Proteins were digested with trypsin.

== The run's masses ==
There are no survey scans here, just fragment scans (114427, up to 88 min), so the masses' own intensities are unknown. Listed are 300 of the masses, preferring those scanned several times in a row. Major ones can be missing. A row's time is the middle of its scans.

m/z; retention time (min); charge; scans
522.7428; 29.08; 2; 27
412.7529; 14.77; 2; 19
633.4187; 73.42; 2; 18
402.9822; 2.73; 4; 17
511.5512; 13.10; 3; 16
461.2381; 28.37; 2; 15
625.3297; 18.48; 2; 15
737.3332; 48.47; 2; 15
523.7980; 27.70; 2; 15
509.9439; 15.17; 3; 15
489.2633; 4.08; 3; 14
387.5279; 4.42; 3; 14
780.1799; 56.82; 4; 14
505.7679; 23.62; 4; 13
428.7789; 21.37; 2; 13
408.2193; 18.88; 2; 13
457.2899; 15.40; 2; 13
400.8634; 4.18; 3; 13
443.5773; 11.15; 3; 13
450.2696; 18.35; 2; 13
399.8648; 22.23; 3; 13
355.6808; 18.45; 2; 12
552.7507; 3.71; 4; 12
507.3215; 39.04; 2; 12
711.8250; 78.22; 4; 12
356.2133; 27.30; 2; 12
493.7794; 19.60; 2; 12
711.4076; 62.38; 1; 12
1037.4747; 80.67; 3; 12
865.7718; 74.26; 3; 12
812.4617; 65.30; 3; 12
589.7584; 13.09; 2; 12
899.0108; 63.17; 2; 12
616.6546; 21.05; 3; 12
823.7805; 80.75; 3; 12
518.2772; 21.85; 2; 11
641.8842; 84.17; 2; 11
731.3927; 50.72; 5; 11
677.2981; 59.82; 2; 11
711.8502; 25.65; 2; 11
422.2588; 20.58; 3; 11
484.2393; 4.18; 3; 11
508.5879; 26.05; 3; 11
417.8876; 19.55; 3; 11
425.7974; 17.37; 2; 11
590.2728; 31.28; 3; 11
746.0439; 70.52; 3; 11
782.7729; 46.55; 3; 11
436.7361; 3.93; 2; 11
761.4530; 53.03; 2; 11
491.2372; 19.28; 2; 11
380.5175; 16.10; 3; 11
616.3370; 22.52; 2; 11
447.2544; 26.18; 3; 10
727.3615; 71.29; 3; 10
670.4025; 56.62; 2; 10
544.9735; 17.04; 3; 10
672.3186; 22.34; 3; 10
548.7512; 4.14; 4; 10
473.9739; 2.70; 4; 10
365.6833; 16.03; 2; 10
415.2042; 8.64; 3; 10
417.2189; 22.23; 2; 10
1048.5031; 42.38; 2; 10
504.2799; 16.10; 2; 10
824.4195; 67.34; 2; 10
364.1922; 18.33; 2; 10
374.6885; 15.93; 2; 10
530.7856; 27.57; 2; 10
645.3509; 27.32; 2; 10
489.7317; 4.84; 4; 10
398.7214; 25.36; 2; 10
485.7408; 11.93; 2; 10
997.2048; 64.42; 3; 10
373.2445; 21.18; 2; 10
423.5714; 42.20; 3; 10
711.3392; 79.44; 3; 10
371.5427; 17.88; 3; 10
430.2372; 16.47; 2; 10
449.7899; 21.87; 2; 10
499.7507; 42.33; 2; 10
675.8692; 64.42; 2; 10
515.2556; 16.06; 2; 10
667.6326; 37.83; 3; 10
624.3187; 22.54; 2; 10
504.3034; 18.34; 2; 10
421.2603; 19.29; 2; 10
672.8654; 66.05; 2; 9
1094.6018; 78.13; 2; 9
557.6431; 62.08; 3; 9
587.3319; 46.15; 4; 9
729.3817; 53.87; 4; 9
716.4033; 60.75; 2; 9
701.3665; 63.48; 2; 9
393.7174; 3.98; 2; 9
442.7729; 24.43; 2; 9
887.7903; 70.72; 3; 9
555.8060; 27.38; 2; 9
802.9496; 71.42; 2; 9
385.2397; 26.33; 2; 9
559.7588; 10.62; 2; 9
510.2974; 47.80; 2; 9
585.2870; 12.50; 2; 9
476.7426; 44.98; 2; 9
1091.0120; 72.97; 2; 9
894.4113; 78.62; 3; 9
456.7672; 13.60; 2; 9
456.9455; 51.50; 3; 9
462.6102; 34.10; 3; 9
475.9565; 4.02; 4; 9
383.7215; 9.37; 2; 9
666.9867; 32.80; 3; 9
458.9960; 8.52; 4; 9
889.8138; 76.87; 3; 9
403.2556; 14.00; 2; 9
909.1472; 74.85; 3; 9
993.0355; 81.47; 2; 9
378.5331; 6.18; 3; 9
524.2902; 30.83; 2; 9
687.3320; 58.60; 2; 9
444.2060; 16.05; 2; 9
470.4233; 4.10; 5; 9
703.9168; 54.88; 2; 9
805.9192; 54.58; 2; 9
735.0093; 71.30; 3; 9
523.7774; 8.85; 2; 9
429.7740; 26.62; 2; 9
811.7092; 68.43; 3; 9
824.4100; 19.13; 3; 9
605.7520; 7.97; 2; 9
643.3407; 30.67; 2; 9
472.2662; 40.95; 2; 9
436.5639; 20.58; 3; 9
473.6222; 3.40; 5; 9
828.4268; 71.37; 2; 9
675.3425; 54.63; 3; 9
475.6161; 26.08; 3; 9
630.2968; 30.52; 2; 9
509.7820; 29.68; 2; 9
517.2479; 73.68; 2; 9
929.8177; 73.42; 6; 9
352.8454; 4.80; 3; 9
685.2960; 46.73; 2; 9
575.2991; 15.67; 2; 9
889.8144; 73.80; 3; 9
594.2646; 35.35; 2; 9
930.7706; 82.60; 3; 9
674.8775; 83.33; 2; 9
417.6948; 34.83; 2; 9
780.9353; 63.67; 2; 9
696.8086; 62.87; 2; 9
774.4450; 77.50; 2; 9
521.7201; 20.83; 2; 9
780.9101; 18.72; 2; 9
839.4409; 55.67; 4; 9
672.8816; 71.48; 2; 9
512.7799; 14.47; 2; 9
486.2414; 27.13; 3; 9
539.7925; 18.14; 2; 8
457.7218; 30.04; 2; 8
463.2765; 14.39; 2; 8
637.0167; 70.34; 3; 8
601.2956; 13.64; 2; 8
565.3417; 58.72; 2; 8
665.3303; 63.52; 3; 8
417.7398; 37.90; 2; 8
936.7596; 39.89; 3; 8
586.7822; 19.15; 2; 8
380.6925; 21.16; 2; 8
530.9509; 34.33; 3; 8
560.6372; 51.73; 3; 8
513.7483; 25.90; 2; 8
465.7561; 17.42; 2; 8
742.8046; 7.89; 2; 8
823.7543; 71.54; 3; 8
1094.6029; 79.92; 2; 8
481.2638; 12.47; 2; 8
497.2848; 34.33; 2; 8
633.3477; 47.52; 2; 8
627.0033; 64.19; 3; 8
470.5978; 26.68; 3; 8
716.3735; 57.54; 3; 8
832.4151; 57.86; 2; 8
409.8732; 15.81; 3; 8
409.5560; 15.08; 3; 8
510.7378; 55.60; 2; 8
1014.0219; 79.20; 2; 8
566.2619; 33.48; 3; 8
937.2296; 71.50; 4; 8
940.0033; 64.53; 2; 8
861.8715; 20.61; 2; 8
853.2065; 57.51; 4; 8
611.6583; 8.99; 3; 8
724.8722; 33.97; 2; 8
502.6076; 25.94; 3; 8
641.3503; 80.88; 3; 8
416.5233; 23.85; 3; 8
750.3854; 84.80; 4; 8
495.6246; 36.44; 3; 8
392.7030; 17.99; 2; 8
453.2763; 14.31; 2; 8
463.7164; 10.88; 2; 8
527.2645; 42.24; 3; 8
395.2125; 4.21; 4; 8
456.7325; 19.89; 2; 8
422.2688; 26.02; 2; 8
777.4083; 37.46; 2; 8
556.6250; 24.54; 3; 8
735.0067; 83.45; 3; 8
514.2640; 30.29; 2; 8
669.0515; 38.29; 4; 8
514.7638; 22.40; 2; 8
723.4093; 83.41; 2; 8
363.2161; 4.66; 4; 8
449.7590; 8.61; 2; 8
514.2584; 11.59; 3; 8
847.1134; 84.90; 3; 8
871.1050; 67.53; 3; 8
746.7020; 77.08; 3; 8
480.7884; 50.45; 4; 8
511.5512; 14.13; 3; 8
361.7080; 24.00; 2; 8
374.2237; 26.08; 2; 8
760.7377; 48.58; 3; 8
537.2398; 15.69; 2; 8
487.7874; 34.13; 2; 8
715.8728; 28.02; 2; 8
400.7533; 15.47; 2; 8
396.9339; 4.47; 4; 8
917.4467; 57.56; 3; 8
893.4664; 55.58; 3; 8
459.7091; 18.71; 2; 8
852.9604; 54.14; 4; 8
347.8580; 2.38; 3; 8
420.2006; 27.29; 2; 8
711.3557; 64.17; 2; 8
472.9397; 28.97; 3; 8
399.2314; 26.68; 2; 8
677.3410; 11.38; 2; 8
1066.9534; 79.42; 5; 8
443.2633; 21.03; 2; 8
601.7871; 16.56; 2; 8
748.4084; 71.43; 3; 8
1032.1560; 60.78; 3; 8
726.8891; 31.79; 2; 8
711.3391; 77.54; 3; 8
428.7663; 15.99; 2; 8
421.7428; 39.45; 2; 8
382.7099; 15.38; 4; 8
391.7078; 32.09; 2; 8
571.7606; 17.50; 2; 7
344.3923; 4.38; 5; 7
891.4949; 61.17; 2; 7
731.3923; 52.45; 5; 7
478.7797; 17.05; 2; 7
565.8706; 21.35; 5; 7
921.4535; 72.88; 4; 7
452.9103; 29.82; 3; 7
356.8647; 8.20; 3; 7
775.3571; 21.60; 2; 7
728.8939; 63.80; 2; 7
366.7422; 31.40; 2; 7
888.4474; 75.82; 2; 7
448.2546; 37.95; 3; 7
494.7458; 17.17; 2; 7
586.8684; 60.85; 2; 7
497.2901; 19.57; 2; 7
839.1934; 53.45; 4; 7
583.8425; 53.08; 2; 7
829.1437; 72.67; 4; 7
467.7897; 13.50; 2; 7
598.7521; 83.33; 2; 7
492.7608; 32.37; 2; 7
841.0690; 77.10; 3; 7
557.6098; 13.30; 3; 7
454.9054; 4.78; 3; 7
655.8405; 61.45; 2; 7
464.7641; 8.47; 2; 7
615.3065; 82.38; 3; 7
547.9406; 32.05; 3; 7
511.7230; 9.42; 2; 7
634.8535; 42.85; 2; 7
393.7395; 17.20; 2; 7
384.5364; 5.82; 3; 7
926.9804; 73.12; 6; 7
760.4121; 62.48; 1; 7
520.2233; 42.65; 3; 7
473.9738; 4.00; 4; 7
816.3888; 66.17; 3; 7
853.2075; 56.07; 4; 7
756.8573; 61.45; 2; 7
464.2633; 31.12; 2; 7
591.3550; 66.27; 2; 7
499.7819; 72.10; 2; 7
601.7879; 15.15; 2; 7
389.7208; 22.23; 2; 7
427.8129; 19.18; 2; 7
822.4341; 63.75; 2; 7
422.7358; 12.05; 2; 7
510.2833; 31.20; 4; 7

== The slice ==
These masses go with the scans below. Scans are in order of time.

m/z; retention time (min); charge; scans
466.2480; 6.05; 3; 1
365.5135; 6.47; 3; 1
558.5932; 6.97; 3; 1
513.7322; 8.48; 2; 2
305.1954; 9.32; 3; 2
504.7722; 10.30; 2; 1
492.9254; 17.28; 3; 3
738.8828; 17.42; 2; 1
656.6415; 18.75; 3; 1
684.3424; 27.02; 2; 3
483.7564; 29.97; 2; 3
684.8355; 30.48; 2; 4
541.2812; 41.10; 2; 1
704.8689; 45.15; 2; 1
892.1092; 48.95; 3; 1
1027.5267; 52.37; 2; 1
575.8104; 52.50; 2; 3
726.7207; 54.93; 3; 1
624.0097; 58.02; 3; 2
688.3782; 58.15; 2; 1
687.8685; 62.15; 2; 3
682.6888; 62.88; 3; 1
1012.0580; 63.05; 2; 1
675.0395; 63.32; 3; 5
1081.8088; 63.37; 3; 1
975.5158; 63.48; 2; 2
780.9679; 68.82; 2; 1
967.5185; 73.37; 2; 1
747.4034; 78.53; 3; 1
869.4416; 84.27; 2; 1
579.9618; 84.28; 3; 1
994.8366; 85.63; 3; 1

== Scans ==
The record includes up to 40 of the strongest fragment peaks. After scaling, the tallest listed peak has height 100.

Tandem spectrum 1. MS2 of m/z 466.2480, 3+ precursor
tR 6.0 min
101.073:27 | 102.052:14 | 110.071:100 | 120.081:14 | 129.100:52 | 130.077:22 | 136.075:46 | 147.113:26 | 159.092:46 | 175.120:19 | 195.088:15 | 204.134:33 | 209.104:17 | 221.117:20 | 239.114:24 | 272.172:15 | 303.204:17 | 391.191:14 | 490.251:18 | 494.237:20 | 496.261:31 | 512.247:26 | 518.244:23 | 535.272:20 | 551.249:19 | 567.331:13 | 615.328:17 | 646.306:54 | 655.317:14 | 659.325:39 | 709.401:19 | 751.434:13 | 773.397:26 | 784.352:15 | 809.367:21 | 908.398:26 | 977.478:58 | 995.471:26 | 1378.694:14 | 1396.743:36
Best candidate: HGVSHQYVSVVGK
P(correct): 0.99
Competing matches: none
Annotation:
| m/z | ion |
|---|---|
| 110.071 | imm(H) |
| 136.075 | imm(Y) |
| 147.113 | y1 |
| 195.088 | b2 |
| 204.134 | y2 |
| 303.204 | y3 |
| 490.251 | a5 |
| 518.244 | b5 |
| 646.306 | b6 |
| 751.434 | y7 |
| 809.367 | b7 |
| 995.471 | b9 |
| 1396.743 | p |

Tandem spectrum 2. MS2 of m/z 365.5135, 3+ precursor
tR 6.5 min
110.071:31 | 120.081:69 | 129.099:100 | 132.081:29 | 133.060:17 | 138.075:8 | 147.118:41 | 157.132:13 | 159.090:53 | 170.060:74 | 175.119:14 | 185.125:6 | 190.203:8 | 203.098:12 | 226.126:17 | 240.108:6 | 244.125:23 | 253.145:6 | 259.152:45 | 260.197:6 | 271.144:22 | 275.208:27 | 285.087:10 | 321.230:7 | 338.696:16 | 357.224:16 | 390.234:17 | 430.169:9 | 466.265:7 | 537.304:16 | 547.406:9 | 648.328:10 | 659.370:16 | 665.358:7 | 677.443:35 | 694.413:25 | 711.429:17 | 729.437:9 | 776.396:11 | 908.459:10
Best candidate: WDQQFDKK
P(correct): 0.99
Competing matches: none
Annotation:
| m/z | ion |
|---|---|
| 120.081 | imm(F) |
| 159.090 | imm(W) |
| 275.208 | y2 |
| 390.234 | y3 |
| 430.169 | b3 |
| 537.304 | y4 |
| 648.328 | y5-NH3 |
| 665.358 | y5 |
| 776.396 | y6-NH3 |
| 908.459 | y7 |

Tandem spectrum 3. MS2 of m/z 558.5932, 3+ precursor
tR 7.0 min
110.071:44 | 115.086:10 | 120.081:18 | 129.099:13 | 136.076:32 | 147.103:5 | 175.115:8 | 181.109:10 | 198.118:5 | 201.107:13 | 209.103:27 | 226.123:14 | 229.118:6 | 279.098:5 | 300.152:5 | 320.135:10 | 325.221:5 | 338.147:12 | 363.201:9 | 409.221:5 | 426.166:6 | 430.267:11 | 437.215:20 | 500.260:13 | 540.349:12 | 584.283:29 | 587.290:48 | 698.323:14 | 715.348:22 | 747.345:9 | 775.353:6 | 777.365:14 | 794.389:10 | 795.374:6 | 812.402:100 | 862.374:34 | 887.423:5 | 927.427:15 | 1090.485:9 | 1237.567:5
Best candidate: HAEVFYDPQSHTSR
P(correct): 0.99
Competing matches: none
Annotation:
| m/z | ion |
|---|---|
| 110.071 | imm(H) |
| 120.081 | imm(F) |
| 136.076 | imm(Y) |
| 181.109 | a2 |
| 209.103 | b2 |
| 229.118 | int EV |
| 279.098 | int YD |
| 320.135 | b3-H2O |
| 338.147 | b3 |
| 363.201 | y3 |
| 409.221 | a4 |
| 426.166 | int FYD |
| 437.215 | b4 |
| 500.260 | y4 |
| 584.283 | b5 |
| 587.290 | y5 |
| 698.323 | y6-NH3 |
| 715.348 | y6 |
| 747.345 | b6 |
| 794.389 | y7-H2O |
| 795.374 | y7-NH3 |
| 812.402 | y7 |
| 862.374 | b7 |
| 927.427 | y8 |
| 1090.485 | y9 |
| 1237.567 | y10 |

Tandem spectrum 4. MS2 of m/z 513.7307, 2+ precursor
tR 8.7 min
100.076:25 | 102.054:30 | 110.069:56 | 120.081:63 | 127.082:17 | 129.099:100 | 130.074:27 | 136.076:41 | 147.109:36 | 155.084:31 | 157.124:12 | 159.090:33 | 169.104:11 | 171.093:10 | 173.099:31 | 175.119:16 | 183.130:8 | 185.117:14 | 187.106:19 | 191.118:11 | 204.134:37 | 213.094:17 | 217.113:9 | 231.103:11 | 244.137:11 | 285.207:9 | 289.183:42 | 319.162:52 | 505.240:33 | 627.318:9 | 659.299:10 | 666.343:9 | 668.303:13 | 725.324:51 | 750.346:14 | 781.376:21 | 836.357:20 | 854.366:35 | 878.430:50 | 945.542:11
Best candidate: ATEGYWN(+0.98)GK
P(correct): 0.99
Competing matches: none
Annotation:
| m/z | ion |
|---|---|
| 102.054 | imm(E) |
| 136.076 | imm(Y) |
| 155.084 | b2-H2O |
| 159.090 | imm(W) |
| 187.106 | y2-NH3 |
| 204.134 | y2 |
| 319.162 | y3 |
| 505.240 | y4 |
| 668.303 | y5 |
| 725.324 | y6 |
| 836.357 | y7-H2O |
| 854.366 | y7 |

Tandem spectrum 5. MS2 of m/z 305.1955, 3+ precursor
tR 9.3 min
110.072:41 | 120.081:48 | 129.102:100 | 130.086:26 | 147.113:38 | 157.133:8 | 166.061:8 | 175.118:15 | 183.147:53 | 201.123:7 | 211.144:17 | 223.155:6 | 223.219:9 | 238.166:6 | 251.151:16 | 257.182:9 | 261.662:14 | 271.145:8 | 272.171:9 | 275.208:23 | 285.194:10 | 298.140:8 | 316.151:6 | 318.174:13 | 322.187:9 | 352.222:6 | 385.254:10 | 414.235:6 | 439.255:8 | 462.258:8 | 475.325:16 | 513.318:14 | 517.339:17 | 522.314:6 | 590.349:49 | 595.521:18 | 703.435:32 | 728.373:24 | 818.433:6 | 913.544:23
Best candidate: PILDSIKK
P(correct): 0.85
Competing matches: none
Annotation:
| m/z | ion |
|---|---|
| 129.102 | y1-H2O |
| 130.086 | y1-NH3 |
| 147.113 | y1 |
| 183.147 | a2 |
| 211.144 | b2 |
| 238.166 | y4 2+ |
| 275.208 | y2 |
| 298.140 | int LDS-H2O |
| 316.151 | int LDS |
| 352.222 | y6 2+ |
| 439.255 | b4 |
| 475.325 | y4 |
| 590.349 | y5 |
| 703.435 | y6 |

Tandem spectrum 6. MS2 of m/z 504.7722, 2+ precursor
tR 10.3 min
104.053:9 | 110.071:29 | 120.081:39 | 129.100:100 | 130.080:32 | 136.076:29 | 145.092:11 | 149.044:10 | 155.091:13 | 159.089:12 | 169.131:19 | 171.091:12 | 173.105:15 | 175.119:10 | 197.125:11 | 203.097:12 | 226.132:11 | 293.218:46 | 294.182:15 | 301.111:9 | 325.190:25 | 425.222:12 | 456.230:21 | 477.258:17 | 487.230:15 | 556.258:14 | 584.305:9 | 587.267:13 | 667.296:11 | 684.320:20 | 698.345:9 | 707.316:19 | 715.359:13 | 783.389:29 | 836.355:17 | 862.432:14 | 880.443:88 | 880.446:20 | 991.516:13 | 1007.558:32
Best candidate: KPVQMMFK
P(correct): 0.99
Competing matches: none
Annotation:
| m/z | ion |
|---|---|
| 104.053 | imm(M) |
| 120.081 | imm(F) |
| 294.182 | y2 |
| 325.190 | int PVQ |
| 425.222 | y3 |
| 456.230 | int PVQM |
| 556.258 | y4 |
| 587.267 | int PVQMM |
| 667.296 | y5-NH3 |
| 684.320 | y5 |
| 715.359 | b6 |
| 783.389 | y6 |
| 862.432 | b7 |
| 880.443 | y7 |

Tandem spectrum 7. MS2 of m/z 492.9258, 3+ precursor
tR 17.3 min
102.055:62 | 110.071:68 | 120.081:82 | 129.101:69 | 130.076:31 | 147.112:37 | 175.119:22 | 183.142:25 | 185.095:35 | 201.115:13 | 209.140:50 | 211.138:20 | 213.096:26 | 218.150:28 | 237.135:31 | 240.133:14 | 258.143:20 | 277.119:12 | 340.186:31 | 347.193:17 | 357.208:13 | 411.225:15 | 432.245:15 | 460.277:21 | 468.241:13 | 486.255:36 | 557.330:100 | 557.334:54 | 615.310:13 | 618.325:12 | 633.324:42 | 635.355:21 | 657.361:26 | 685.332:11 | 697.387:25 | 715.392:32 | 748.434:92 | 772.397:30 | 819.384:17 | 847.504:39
Best candidate: KEVEFEGTPLEAK
P(correct): 0.99
Competing matches: none
Annotation:
| m/z | ion |
|---|---|
| 102.055 | imm(E) |
| 120.081 | imm(F) |
| 129.101 | y1-H2O |
| 147.112 | y1 |
| 218.150 | y2 |
| 240.133 | b2-H2O |
| 258.143 | b2 |
| 277.119 | int EF |
| 340.186 | b3-NH3 |
| 347.193 | y3 |
| 357.208 | b3 |
| 411.225 | int PLEA |
| 460.277 | y4 |
| 468.241 | b4-H2O |
| 486.255 | b4 |
| 557.330 | y5 |
| 615.310 | b5-H2O |
| 633.324 | b5 |
| 697.387 | y7-H2O |
| 715.392 | y7 |
| 819.384 | b7 |

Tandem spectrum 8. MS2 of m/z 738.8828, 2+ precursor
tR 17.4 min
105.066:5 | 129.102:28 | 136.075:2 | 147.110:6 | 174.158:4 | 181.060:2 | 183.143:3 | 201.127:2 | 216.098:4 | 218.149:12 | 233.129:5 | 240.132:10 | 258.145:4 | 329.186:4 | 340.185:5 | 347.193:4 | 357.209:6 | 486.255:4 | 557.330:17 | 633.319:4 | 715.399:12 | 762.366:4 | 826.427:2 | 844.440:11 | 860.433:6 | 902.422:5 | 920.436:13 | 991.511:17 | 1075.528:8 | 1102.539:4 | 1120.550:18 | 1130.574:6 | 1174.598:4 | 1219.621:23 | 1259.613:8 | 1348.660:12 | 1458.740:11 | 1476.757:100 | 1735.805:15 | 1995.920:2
Same neutral mass as scan 7, in a different charge state and at about the same time. Shared peaks include that scan's b3, b4, b5, y1, y2, y3, y5 and y7.
Best candidate: KEVEFEGTPLEAK
P(correct): 0.99
Competing matches: none
Annotation:
| m/z | ion |
|---|---|
| 129.102 | y1-H2O |
| 147.110 | y1 |
| 218.149 | y2 |
| 240.132 | b2-H2O |
| 258.145 | b2 |
| 329.186 | y3-H2O |
| 340.185 | b3-NH3 |
| 347.193 | y3 |
| 357.209 | b3 |
| 486.255 | b4 |
| 557.330 | y5 |
| 633.319 | b5 |
| 715.399 | y7 |
| 762.366 | b6 |
| 826.427 | y8-H2O |
| 844.440 | y8 |
| 902.422 | b8-H2O |
| 920.436 | b8 |
| 991.511 | y9 |
| 1102.539 | y10-H2O |
| 1120.550 | y10 |
| 1130.574 | b10 |
| 1219.621 | y11 |
| 1259.613 | b11 |
| 1348.660 | y12 |
| 1476.757 | p |

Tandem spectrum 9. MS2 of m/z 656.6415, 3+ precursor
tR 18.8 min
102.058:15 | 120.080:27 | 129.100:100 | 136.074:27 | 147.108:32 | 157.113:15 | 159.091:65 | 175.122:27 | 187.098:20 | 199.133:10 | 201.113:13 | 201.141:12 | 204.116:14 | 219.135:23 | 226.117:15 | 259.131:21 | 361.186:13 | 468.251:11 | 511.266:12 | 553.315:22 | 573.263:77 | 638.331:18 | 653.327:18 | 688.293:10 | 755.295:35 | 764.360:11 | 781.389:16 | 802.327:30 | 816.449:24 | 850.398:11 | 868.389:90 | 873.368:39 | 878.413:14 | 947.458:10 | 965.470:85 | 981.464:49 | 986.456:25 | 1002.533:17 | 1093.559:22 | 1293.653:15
Best candidate: AESHSGADLIIANDPDADR selected as M+1
P(correct): 0.99
Competing matches: none
Annotation:
| m/z | ion |
|---|---|
| 175.122 | y1 |
| 361.186 | y3 |
| 573.263 | y5 |
| 688.293 | y6 |
| 755.295 | b8 |
| 802.327 | y7 |
| 868.389 | b9 |
| 873.368 | y8 |
| 981.464 | b10 |
| 986.456 | y9 |

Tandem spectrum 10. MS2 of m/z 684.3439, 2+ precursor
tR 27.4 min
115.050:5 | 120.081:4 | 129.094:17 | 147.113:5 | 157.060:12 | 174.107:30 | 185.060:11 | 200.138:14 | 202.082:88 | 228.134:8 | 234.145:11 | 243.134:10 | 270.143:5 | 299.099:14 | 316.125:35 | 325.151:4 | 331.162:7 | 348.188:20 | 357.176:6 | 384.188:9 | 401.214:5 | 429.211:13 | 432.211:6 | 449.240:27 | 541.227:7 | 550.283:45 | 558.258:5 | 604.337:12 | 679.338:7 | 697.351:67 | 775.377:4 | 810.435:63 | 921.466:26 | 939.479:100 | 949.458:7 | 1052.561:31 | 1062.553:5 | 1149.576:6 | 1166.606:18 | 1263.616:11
Best candidate: NSNIELFTTNSK
P(correct): 0.99
Competing matches: none
Annotation:
| m/z | ion |
|---|---|
| 120.081 | imm(F) |
| 147.113 | y1 |
| 200.138 | int NI-CO |
| 202.082 | b2 |
| 228.134 | int NI |
| 234.145 | y2 |
| 243.134 | int IE |
| 299.099 | b3-NH3 |
| 316.125 | b3 |
| 331.162 | y3-NH3 |
| 348.188 | y3 |
| 357.176 | int NIE |
| 401.214 | a4 |
| 429.211 | b4 |
| 432.211 | y4-NH3 |
| 449.240 | y4 |
| 541.227 | b5-NH3 |
| 550.283 | y5 |
| 558.258 | b5 |
| 679.338 | y6-H2O |
| 697.351 | y6 |
| 810.435 | y7 |
| 921.466 | y8-H2O |
| 939.479 | y8 |
| 1052.561 | y9 |
| 1149.576 | y10-NH3 |
| 1166.606 | y10 |

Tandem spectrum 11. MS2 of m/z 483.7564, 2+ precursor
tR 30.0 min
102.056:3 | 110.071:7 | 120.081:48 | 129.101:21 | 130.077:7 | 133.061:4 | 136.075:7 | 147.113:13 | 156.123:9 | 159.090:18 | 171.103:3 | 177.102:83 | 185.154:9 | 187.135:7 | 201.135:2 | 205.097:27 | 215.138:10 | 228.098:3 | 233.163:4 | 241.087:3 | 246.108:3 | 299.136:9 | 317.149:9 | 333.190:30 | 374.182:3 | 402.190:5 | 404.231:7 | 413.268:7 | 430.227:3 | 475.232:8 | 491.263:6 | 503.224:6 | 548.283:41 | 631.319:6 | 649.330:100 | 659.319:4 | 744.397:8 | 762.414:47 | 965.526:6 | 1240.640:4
Best candidate: GFITGSAWK
P(correct): 0.99
Competing matches: none
Annotation:
| m/z | ion |
|---|---|
| 120.081 | imm(F) |
| 129.101 | y1-H2O |
| 147.113 | y1 |
| 159.090 | imm(W) |
| 177.102 | a2 |
| 205.097 | b2 |
| 215.138 | int IT |
| 228.098 | int TGS-H2O |
| 246.108 | int TGS |
| 333.190 | y2 |
| 404.231 | y3 |
| 491.263 | y4 |
| 548.283 | y5 |
| 631.319 | y6-H2O |
| 649.330 | y6 |
| 744.397 | y7-H2O |
| 762.414 | y7 |

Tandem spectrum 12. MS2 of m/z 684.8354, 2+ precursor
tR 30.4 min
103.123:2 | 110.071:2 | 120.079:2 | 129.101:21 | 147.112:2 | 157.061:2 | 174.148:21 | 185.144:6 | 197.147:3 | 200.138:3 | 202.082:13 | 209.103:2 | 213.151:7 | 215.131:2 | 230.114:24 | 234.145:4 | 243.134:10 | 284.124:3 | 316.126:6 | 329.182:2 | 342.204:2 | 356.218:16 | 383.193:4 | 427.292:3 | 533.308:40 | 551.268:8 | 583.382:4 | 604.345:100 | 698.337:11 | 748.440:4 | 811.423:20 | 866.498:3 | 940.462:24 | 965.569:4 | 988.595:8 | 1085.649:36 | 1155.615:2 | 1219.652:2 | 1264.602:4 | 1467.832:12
Relative to scan 10, the neutral mass is about 0.98 Da heavier. Recurring here: scan 10's b2, b3, y1 and y2. Moved by the same mass: that scan's y5 to 551.268, y6 to 698.337, y7 to 811.423, y8 to 940.462.
Best candidate: NSNIELFTTN(+0.98)SK
P(correct): 0.90
Competing matches: none
Annotation:
| m/z | ion |
|---|---|
| 120.079 | imm(F) |
| 147.112 | y1 |
| 202.082 | b2 |
| 234.145 | y2 |
| 316.126 | b3 |
| 356.218 | int IEL |
| 551.268 | y5 |
| 698.337 | y6 |
| 811.423 | y7 |
| 940.462 | y8 |

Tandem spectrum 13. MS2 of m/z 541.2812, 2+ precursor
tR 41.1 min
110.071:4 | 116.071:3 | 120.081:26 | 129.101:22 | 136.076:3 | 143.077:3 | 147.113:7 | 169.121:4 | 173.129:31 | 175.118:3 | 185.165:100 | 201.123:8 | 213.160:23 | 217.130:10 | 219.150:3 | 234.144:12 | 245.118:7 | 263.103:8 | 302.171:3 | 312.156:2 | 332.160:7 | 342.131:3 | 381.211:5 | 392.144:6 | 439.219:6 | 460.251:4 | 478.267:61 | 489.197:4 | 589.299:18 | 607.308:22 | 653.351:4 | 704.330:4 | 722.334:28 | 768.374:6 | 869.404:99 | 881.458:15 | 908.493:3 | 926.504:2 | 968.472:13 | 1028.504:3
Best candidate: LVFDEPFSK
P(correct): 0.99
Competing matches: none
Annotation:
| m/z | ion |
|---|---|
| 120.081 | imm(F) |
| 129.101 | y1-H2O |
| 147.113 | y1 |
| 185.165 | a2 |
| 213.160 | b2 |
| 234.144 | y2 |
| 263.103 | int FD |
| 332.160 | int PFS |
| 342.131 | int DEP |
| 381.211 | y3 |
| 392.144 | int FDE |
| 460.251 | y4-H2O |
| 478.267 | y4 |
| 489.197 | int FDEP |
| 589.299 | y5-H2O |
| 607.308 | y5 |
| 704.330 | y6-H2O |
| 722.334 | y6 |
| 869.404 | y7 |
| 968.472 | y8 |

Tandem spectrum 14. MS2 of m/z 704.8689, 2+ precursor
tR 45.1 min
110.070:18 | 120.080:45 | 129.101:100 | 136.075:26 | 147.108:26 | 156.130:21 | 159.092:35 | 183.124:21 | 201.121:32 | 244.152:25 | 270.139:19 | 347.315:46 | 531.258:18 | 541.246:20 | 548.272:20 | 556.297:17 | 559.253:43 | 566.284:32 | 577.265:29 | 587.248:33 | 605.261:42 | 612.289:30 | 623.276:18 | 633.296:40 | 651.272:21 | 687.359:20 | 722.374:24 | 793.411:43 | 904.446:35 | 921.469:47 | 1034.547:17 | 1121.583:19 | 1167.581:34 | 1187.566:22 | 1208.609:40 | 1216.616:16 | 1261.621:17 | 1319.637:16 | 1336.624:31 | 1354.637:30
Best candidate: VTSSIQAAFDEIK
P(correct): 0.99
Competing matches: none
Annotation:
| m/z | ion |
|---|---|
| 120.080 | imm(F) |
| 129.101 | y1-H2O |
| 201.121 | b2 |
| 687.359 | b7 |
| 722.374 | y6 |
| 793.411 | y7 |
| 904.446 | y8-NH3 |
| 921.469 | y8 |
| 1034.547 | y9 |
| 1121.583 | y10 |
| 1208.609 | y11 |

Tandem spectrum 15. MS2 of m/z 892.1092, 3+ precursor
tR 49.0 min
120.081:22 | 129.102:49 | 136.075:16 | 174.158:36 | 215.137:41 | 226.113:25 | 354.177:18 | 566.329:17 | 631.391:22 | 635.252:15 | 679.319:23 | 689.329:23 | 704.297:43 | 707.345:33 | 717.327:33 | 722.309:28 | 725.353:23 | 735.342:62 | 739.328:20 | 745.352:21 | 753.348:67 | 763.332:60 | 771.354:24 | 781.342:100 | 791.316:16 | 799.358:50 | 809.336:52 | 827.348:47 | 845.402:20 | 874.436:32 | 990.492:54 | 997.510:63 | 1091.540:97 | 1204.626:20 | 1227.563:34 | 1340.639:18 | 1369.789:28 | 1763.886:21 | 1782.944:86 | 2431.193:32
Best candidate: ELPQQKPEFEENLTDEDMVILR selected as M+1
P(correct): 0.60
Competing matches: none
Annotation:
| m/z | ion |
|---|---|
| 120.081 | imm(F) |
| 215.137 | a2 |
| 354.177 | int PQQ |
| 631.391 | y5 |
| 735.342 | b12 2+ |
| 990.492 | y8 |
| 1091.540 | y9 |
| 1204.626 | y10 |
| 2431.193 | y20 |

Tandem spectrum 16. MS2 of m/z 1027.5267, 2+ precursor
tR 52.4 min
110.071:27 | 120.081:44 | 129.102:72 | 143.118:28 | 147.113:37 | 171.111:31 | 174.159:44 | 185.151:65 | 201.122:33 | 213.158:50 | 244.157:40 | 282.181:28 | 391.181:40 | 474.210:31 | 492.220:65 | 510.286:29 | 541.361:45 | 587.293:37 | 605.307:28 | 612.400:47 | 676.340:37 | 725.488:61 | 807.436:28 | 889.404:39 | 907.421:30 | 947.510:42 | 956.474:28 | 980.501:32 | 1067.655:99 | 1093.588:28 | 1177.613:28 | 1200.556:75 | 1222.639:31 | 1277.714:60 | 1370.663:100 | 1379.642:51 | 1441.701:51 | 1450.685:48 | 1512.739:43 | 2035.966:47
Best candidate: VLSLEAAGIDQTTYNSIMK
P(correct): 0.90
Competing matches: none
Annotation:
| m/z | ion |
|---|---|
| 129.102 | y1-H2O |
| 147.113 | y1 |
| 213.158 | b2 |
| 282.181 | b3-H2O |
| 1200.556 | y10 |
| 1370.663 | y12 |
| 1441.701 | y13 |
| 1512.739 | y14 |

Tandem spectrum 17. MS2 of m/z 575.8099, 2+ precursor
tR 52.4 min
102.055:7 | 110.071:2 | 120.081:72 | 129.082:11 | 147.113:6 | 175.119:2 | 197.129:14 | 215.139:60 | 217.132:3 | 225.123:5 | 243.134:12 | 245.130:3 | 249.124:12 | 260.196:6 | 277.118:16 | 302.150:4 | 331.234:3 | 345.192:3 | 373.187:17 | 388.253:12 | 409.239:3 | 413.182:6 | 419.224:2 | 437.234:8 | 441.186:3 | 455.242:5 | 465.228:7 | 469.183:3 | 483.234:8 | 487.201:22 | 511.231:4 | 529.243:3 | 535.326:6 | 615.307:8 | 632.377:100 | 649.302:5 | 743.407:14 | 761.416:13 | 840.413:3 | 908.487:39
Best candidate: EIFEPFGALK
P(correct): 0.99
Competing matches: none
Annotation:
| m/z | ion |
|---|---|
| 102.055 | a1 |
| 120.081 | imm(F) |
| 147.113 | y1 |
| 215.139 | a2 |
| 217.132 | int PF-CO |
| 225.123 | b2-H2O |
| 243.134 | b2 |
| 245.130 | int PF |
| 249.124 | int FE-CO |
| 260.196 | y2 |
| 277.118 | int FE |
| 302.150 | int PFG |
| 331.234 | y3 |
| 373.187 | int PFGA |
| 388.253 | y4 |
| 535.326 | y5 |
| 632.377 | y6 |
| 743.407 | y7-H2O |
| 761.416 | y7 |
| 908.487 | y8 |

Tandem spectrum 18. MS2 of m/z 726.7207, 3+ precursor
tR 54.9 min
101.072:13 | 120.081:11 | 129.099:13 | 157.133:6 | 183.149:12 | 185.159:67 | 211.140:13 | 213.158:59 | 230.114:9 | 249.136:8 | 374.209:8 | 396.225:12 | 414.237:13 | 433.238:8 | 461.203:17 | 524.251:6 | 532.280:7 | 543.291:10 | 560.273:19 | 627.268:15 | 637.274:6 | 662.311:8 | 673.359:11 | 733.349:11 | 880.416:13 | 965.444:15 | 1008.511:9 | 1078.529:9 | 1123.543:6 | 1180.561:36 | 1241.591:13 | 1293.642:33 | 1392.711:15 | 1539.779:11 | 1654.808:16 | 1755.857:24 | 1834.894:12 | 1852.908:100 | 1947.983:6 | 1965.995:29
Best candidate: IVLPTDFVIGDKFANDANTK
P(correct): 0.99
Competing matches: none
Annotation:
| m/z | ion |
|---|---|
| 120.081 | imm(F) |
| 213.158 | b2 |
| 414.237 | int IGDK |
| 433.238 | y4 |
| 461.203 | int PTDF |
| 560.273 | int PTDFV |
| 662.311 | y6 |
| 673.359 | int PTDFVI |
| 733.349 | y7 |
| 880.416 | y8 |
| 1008.511 | y9 |
| 1123.543 | y10 |
| 1180.561 | y11 |
| 1293.642 | y12 |
| 1392.711 | y13 |
| 1539.779 | y14 |
| 1654.808 | y15 |
| 1755.857 | y16 |
| 1834.894 | y17-H2O |
| 1852.908 | y17 |
| 1947.983 | y18-H2O |
| 1965.995 | y18 |

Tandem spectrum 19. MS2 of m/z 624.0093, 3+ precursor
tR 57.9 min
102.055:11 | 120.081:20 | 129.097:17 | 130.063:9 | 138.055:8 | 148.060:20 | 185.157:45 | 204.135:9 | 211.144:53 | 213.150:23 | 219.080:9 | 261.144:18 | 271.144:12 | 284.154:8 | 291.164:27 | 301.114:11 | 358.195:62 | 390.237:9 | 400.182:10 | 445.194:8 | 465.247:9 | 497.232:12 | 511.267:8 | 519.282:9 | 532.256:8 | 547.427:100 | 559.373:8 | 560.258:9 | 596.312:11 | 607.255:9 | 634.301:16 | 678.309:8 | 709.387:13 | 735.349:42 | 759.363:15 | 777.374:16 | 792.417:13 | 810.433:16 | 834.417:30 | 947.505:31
Best candidate: LVDPLGNTILVTDEVSGK
P(correct): 0.99
Competing matches: none
Annotation:
| m/z | ion |
|---|---|
| 102.055 | imm(E) |
| 204.135 | y2 |
| 291.164 | y3 |
| 390.237 | y4 |
| 445.194 | int VTDE |
| 465.247 | y9-H2O 2+ |
| 519.282 | y5 |
| 634.301 | y6 |
| 709.387 | b7 |
| 735.349 | y7 |
| 792.417 | b8-H2O |
| 810.433 | b8 |
| 834.417 | y8 |
| 947.505 | y9 |

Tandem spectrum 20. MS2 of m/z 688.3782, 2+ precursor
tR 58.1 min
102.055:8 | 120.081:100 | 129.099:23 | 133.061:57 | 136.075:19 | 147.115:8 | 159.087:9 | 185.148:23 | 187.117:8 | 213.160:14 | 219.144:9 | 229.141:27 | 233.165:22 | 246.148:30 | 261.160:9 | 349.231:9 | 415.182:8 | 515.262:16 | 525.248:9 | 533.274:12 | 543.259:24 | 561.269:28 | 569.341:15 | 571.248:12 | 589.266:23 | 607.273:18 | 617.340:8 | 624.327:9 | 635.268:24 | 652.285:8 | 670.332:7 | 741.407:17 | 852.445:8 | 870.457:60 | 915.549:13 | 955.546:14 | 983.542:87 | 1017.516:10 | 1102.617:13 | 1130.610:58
Best candidate: KLDVLGDEIFIN
P(correct): 0.90
Competing matches: none
Annotation:
| m/z | ion |
|---|---|
| 102.055 | imm(E) |
| 120.081 | imm(F) |
| 133.061 | y1 |
| 213.160 | int VL |
| 233.165 | int IF-CO |
| 246.148 | y2 |
| 261.160 | int IF |
| 415.182 | int LGDE |
| 852.445 | b8-H2O |
| 870.457 | b8 |
| 955.546 | a9 |
| 983.542 | b9 |
| 1102.617 | a10 |
| 1130.610 | b10 |

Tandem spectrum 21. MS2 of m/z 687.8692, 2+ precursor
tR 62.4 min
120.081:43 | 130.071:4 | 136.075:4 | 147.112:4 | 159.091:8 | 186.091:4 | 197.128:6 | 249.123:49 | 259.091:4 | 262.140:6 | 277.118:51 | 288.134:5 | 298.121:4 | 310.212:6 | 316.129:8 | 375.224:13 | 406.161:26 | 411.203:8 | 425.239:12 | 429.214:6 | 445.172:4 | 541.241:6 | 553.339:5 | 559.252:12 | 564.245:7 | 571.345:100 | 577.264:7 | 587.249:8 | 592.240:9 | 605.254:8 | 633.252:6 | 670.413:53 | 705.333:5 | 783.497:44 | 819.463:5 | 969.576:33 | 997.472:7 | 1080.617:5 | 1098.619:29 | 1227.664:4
Best candidate: FEEWIVPVLDK
P(correct): 0.99
Competing matches: none
Annotation:
| m/z | ion |
|---|---|
| 120.081 | imm(F) |
| 147.112 | y1 |
| 159.091 | imm(W) |
| 197.128 | int VP |
| 249.123 | a2 |
| 259.091 | int EE |
| 262.140 | y2 |
| 277.118 | b2 |
| 288.134 | int EW-CO |
| 298.121 | int EW-H2O |
| 310.212 | int IVP |
| 316.129 | int EW |
| 375.224 | y3 |
| 406.161 | b3 |
| 411.203 | int EWI-H2O |
| 425.239 | int PVLD |
| 429.214 | int EWI |
| 445.172 | int EEW |
| 553.339 | y5-H2O |
| 564.245 | a4 |
| 571.345 | y5 |
| 592.240 | b4 |
| 670.413 | y6 |
| 783.497 | y7 |
| 969.576 | y8 |
| 1080.617 | y9-H2O |
| 1098.619 | y9 |
| 1227.664 | y10 |

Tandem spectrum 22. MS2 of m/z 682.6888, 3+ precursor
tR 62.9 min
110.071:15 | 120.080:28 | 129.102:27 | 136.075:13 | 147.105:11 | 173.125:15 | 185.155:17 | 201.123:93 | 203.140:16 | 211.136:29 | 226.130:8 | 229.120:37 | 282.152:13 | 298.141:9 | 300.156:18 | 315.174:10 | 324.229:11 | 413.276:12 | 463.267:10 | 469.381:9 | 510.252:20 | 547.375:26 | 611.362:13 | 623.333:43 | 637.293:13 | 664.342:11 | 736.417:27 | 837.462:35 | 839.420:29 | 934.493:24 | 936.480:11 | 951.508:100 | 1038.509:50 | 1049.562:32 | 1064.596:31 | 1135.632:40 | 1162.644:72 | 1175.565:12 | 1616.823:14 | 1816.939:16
Best candidate: DLSLNITLHPSFFGPQMK selected as M+1
P(correct): 0.60
Competing matches: none
Annotation:
| m/z | ion |
|---|---|
| 110.071 | imm(H) |
| 120.080 | imm(F) |
| 129.102 | y1-H2O |
| 201.123 | a2 |
| 229.120 | b2 |
| 298.141 | b3-H2O |
| 1038.509 | y9 |
| 1175.565 | y10 |
| 1616.823 | y14 |
| 1816.939 | y16 |

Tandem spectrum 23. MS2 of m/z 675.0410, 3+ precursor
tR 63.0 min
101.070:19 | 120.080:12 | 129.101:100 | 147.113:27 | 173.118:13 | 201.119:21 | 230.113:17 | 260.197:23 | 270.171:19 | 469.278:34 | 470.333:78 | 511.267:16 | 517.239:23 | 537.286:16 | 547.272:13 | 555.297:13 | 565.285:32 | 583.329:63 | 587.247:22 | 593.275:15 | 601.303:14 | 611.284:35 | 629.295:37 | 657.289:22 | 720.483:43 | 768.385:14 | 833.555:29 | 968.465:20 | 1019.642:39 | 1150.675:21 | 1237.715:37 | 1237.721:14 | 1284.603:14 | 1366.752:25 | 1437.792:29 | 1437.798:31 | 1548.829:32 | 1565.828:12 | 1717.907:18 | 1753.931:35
Best candidate: GVISTQAESMWIHLPIIK
P(correct): 0.99
Competing matches: none
Annotation:
| m/z | ion |
|---|---|
| 101.070 | imm(Q) |
| 129.101 | a2 |
| 147.113 | y1 |
| 230.113 | int TQ |
| 260.197 | y2 |
| 470.333 | y4 |
| 720.483 | y6 |
| 768.385 | b8-H2O |
| 833.555 | y7 |
| 1019.642 | y8 |
| 1150.675 | y9 |
| 1237.715 | y10 |
| 1366.752 | y11 |
| 1437.792 | y12 |
| 1548.829 | y13-NH3 |
| 1753.931 | y15 |

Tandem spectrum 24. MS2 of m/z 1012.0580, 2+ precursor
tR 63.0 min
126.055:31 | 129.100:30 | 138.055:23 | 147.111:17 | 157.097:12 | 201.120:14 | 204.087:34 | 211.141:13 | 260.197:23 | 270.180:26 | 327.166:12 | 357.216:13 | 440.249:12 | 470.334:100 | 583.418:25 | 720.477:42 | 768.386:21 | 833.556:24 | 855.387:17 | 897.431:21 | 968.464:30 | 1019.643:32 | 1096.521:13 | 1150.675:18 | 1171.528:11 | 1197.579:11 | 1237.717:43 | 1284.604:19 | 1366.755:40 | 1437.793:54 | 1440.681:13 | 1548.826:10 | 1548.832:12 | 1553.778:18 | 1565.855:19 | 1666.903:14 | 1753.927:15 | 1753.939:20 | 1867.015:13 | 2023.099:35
Same neutral mass as scan 23, at another charge and at about the same time. Recurring here: that scan's y6, y7, y8, y9, y10, y11, y12 and y15.
Best candidate: GVISTQAESMWIHLPIIK
P(correct): 0.99
Competing matches: none
Annotation:
| m/z | ion |
|---|---|
| 129.100 | a2 |
| 147.111 | y1 |
| 157.097 | b2 |
| 260.197 | y2 |
| 270.180 | b3 |
| 357.216 | b4 |
| 440.249 | b5-H2O |
| 470.334 | y4 |
| 583.418 | y5 |
| 720.477 | y6 |
| 768.386 | b8-H2O |
| 833.556 | y7 |
| 1019.643 | y8 |
| 1150.675 | y9 |
| 1237.717 | y10 |
| 1366.755 | y11 |
| 1437.793 | y12 |
| 1440.681 | b13 |
| 1548.826 | y13-NH3 |
| 1553.778 | b14 |
| 1565.855 | y13 |
| 1666.903 | y14 |
| 1753.927 | y15 |
| 1867.015 | y16 |
| 2023.099 | p |

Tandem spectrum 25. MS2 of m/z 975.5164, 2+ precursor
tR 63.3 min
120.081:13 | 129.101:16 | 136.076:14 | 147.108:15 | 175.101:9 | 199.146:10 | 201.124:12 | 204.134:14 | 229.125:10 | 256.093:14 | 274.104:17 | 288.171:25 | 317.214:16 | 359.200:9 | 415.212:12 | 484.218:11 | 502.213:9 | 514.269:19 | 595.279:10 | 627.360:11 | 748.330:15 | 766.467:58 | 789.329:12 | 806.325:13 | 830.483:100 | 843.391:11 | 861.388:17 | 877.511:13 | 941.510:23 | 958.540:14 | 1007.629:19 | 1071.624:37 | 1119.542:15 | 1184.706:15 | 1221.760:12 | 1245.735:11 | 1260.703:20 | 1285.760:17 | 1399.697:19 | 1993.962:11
Best candidate: GTDLDYTILQPGM(+15.99)LVLGK
P(correct): 0.99
Competing matches: none
Annotation:
| m/z | ion |
|---|---|
| 129.101 | y1-H2O |
| 136.076 | imm(Y) |
| 204.134 | y2 |
| 256.093 | b3-H2O |
| 274.104 | b3 |
| 317.214 | y3 |
| 502.213 | b5 |
| 514.269 | int PGM(+15.99)LV |
| 830.483 | y8 |
| 861.388 | b8-H2O |
| 941.510 | y9-NH3 |
| 958.540 | y9 |
| 1007.629 | y10-CH4SO |
| 1071.624 | y10 |
| 1184.706 | y11 |
| 1221.760 | y12-CH4SO |
| 1285.760 | y12 |

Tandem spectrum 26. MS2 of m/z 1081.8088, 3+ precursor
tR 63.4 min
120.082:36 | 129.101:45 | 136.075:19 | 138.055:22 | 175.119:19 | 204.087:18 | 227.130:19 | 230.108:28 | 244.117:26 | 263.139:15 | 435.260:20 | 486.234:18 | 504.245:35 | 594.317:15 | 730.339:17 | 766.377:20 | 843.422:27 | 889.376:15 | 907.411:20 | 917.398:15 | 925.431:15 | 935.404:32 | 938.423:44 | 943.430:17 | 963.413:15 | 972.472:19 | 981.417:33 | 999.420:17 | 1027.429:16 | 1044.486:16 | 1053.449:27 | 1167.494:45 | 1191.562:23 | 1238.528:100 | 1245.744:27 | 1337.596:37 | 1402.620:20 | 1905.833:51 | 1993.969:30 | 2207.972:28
Best candidate: (+42.01)-ADKFPELEDESVQDNFVANDGDDTDFLR
P(correct): 0.90
Competing matches: none
Annotation:
| m/z | ion |
|---|---|
| 120.082 | imm(F) |
| 175.119 | y1 |
| 244.117 | b4-NH3 2+ |
| 486.234 | b4-H2O |
| 504.245 | b4 |
| 730.339 | b6 |
| 766.377 | y6 |
| 843.422 | b7 |
| 938.423 | y8 |
| 972.472 | b8 |
| 1053.449 | y9 |
| 1167.494 | y10 |
| 1238.528 | y11 |
| 1337.596 | y12 |
| 1402.620 | b12 |

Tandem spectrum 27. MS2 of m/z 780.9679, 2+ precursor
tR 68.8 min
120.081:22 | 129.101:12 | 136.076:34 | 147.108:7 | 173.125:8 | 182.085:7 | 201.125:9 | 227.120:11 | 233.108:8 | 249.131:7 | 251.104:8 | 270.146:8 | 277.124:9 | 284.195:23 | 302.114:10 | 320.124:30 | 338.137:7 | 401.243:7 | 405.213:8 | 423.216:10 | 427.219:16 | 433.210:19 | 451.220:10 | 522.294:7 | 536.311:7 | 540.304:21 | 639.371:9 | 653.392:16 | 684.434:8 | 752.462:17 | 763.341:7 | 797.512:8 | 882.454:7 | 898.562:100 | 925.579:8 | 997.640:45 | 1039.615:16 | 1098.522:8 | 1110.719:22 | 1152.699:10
Best candidate: YSSLIVPTIDIIVK
P(correct): 0.90
Competing matches: none
Annotation:
| m/z | ion |
|---|---|
| 136.076 | imm(Y) |
| 201.125 | int SL |
| 251.104 | b2 |
| 320.124 | b3-H2O |
| 338.137 | b3 |
| 401.243 | int SSLI |
| 427.219 | int PTID |
| 433.210 | b4-H2O |
| 451.220 | b4 |
| 540.304 | int PTIDI |
| 653.392 | int PTIDII |
| 898.562 | y8 |
| 997.640 | y9 |
| 1110.719 | y10 |

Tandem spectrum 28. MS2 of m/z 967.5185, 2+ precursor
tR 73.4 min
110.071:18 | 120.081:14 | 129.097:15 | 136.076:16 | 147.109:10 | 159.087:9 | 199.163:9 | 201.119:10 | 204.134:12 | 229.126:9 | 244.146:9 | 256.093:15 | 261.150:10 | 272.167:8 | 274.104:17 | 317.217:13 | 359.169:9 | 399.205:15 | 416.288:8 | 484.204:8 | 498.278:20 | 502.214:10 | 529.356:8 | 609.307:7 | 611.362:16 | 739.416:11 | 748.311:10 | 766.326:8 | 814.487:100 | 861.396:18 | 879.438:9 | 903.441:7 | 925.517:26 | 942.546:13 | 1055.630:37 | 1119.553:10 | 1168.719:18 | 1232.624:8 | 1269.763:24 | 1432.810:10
Relative to scan 25, this peptide measures about 16.00 Da lighter. Recurring here: scan 25's b3, b5, y2 and y3. Moved by the same mass: scan 25's y8 to 814.487, y9 to 942.546, y10 to 1055.630, y11 to 1168.719, y12 to 1269.763.
Best candidate: GTDLDYTILQPGMLVLGK
P(correct): 0.99
Competing matches: none
Annotation:
| m/z | ion |
|---|---|
| 136.076 | imm(Y) |
| 204.134 | y2 |
| 256.093 | b3-H2O |
| 274.104 | b3 |
| 317.217 | y3 |
| 399.205 | int PGML |
| 416.288 | y4 |
| 484.204 | b5-H2O |
| 498.278 | int PGMLV |
| 502.214 | b5 |
| 611.362 | int PGMLVL |
| 748.311 | b7-H2O |
| 766.326 | b7 |
| 814.487 | y8 |
| 861.396 | b8-H2O |
| 925.517 | y9-NH3 |
| 942.546 | y9 |
| 1055.630 | y10 |
| 1168.719 | y11 |
| 1269.763 | y12 |

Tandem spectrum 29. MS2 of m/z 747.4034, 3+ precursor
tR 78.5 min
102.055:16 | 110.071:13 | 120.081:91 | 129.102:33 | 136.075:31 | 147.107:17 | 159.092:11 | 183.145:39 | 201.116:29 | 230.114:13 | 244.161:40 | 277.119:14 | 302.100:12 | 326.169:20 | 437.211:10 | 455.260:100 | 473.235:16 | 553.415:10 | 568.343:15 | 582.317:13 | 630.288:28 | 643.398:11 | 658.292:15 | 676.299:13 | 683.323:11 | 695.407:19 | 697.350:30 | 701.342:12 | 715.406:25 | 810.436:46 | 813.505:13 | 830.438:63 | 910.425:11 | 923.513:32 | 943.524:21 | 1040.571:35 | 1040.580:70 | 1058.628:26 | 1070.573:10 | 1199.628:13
Best candidate: DIKPENLLFEPIDFIPNPK selected as M+1
P(correct): 0.99
Competing matches: none
Annotation:
| m/z | ion |
|---|---|
| 102.055 | imm(E) |
| 120.081 | imm(F) |
| 129.102 | y1-H2O |
| 244.161 | y2 |
| 277.119 | int FE |
| 326.169 | int PID |
| 455.260 | y4 |
| 473.235 | int PIDF |
| 568.343 | y5 |
| 697.350 | b6 |
| 715.406 | y6 |
| 810.436 | b7 |
| 830.438 | y7 |
| 923.513 | b8 |
| 943.524 | y8 |
| 1040.580 | y9 |
| 1070.573 | b9 |
| 1199.628 | b10 |

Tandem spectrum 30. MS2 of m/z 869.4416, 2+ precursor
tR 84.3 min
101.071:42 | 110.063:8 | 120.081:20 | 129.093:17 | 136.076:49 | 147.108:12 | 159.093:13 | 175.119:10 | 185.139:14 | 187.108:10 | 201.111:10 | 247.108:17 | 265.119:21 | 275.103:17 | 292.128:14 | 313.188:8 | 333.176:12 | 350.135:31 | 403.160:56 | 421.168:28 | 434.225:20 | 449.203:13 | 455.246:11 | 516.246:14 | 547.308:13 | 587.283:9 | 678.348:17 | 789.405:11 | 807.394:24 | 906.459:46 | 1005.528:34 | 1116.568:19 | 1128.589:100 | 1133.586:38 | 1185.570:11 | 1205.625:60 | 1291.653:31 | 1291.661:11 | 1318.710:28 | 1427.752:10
Best candidate: EYQLAQVVEMLTGEK
P(correct): 0.99
Competing matches: none
Annotation:
| m/z | ion |
|---|---|
| 101.071 | imm(Q) |
| 136.076 | imm(Y) |
| 265.119 | a2 |
| 275.103 | b2-H2O |
| 292.128 | int YQ |
| 313.188 | int QLA |
| 333.176 | y3 |
| 403.160 | b3-H2O |
| 421.168 | b3 |
| 434.225 | y4 |
| 516.246 | b4-H2O |
| 547.308 | y5 |
| 587.283 | b5-H2O |
| 678.348 | y6 |
| 807.394 | y7 |
| 906.459 | y8 |
| 1005.528 | y9 |
| 1116.568 | y10-NH3 |
| 1133.586 | y10 |
| 1427.752 | y13-H2O |

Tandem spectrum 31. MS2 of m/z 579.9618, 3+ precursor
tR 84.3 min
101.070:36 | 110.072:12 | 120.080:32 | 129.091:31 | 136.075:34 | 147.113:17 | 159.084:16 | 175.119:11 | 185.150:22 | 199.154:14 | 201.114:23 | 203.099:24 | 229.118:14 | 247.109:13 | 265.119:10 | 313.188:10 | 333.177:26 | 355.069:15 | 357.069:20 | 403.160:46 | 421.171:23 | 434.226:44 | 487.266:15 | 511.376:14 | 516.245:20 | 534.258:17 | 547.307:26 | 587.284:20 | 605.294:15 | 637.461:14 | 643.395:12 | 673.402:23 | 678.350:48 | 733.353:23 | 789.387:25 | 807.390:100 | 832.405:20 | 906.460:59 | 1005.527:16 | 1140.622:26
Same neutral mass as scan 30, at another charge and at about the same time. Recurring here: scan 30's b3, y3, y4, y5, y6, y7, y8 and y9.
Best candidate: EYQLAQVVEMLTGEK
P(correct): 0.99
Competing matches: none
Annotation:
| m/z | ion |
|---|---|
| 101.070 | imm(Q) |
| 136.075 | imm(Y) |
| 147.113 | y1 |
| 229.118 | int VE |
| 265.119 | a2 |
| 313.188 | int QLA |
| 333.177 | y3 |
| 403.160 | b3-H2O |
| 421.171 | b3 |
| 434.226 | y4 |
| 516.245 | b4-H2O |
| 534.258 | b4 |
| 547.307 | y5 |
| 587.284 | b5-H2O |
| 605.294 | b5 |
| 678.350 | y6 |
| 733.353 | b6 |
| 789.387 | y7-H2O |
| 807.390 | y7 |
| 906.460 | y8 |
| 1005.527 | y9 |

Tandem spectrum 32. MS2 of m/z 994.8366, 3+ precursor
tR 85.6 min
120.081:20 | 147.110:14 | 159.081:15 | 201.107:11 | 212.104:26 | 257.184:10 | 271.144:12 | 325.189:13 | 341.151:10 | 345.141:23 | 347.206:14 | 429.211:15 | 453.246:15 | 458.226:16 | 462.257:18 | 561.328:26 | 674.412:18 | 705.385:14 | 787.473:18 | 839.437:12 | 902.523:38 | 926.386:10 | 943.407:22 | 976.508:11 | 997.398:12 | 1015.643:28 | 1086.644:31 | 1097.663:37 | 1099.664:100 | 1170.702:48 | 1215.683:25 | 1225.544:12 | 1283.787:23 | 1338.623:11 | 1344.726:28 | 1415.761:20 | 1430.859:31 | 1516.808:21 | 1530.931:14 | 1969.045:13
Best candidate: SAGNVGDEGGVAPNIQTAEEALDLIVDSIK
P(correct): 0.99
Competing matches: none
Annotation:
| m/z | ion |
|---|---|
| 147.110 | y1 |
| 325.189 | int PNI |
| 429.211 | b5 |
| 453.246 | int PNIQ |
| 462.257 | y4 |
| 561.328 | y5 |
| 674.412 | y6 |
| 902.523 | y8 |
| 926.386 | b11-NH3 |
| 943.407 | b11 |
| 976.508 | y18-NH3 2+ |
| 1086.644 | y10 |
| 1215.683 | y11 |
| 1225.544 | b14 |
| 1338.623 | b15 |
| 1344.726 | y12 |
| 1415.761 | y13 |
| 1516.808 | y14 |
| 1969.045 | y18 |

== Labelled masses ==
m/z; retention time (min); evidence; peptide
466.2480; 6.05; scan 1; HGVSHQYVSVVGK
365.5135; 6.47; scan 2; WDQQFDKK
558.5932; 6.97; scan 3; HAEVFYDPQSHTSR
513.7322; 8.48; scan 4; ATEGYWN(+0.98)GK
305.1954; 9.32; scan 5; PILDSIKK
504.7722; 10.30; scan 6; KPVQMMFK
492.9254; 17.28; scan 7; KEVEFEGTPLEAK
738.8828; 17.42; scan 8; KEVEFEGTPLEAK
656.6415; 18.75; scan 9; AESHSGADLIIANDPDADR selected as M+1
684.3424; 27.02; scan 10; NSNIELFTTNSK
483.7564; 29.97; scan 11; GFITGSAWK
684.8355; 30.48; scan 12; NSNIELFTTN(+0.98)SK
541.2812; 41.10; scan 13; LVFDEPFSK
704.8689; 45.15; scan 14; VTSSIQAAFDEIK
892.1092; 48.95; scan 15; ELPQQKPEFEENLTDEDMVILR selected as M+1 (uncertain)
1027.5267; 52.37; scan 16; VLSLEAAGIDQTTYNSIMK
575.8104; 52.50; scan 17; EIFEPFGALK
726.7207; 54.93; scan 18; IVLPTDFVIGDKFANDANTK
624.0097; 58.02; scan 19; LVDPLGNTILVTDEVSGK
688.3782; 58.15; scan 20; KLDVLGDEIFIN
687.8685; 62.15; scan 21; FEEWIVPVLDK
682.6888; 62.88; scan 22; DLSLNITLHPSFFGPQMK selected as M+1 (uncertain)
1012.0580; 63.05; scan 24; GVISTQAESMWIHLPIIK
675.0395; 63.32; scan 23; GVISTQAESMWIHLPIIK
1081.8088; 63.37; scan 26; (+42.01)-ADKFPELEDESVQDNFVANDGDDTDFLR
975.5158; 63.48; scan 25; GTDLDYTILQPGM(+15.99)LVLGK
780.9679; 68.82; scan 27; YSSLIVPTIDIIVK
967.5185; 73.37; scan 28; GTDLDYTILQPGMLVLGK
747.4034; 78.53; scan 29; DIKPENLLFEPIDFIPNPK selected as M+1
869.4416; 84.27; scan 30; EYQLAQVVEMLTGEK
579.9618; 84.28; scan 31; EYQLAQVVEMLTGEK
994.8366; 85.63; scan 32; SAGNVGDEGGVAPNIQTAEEALDLIVDSIK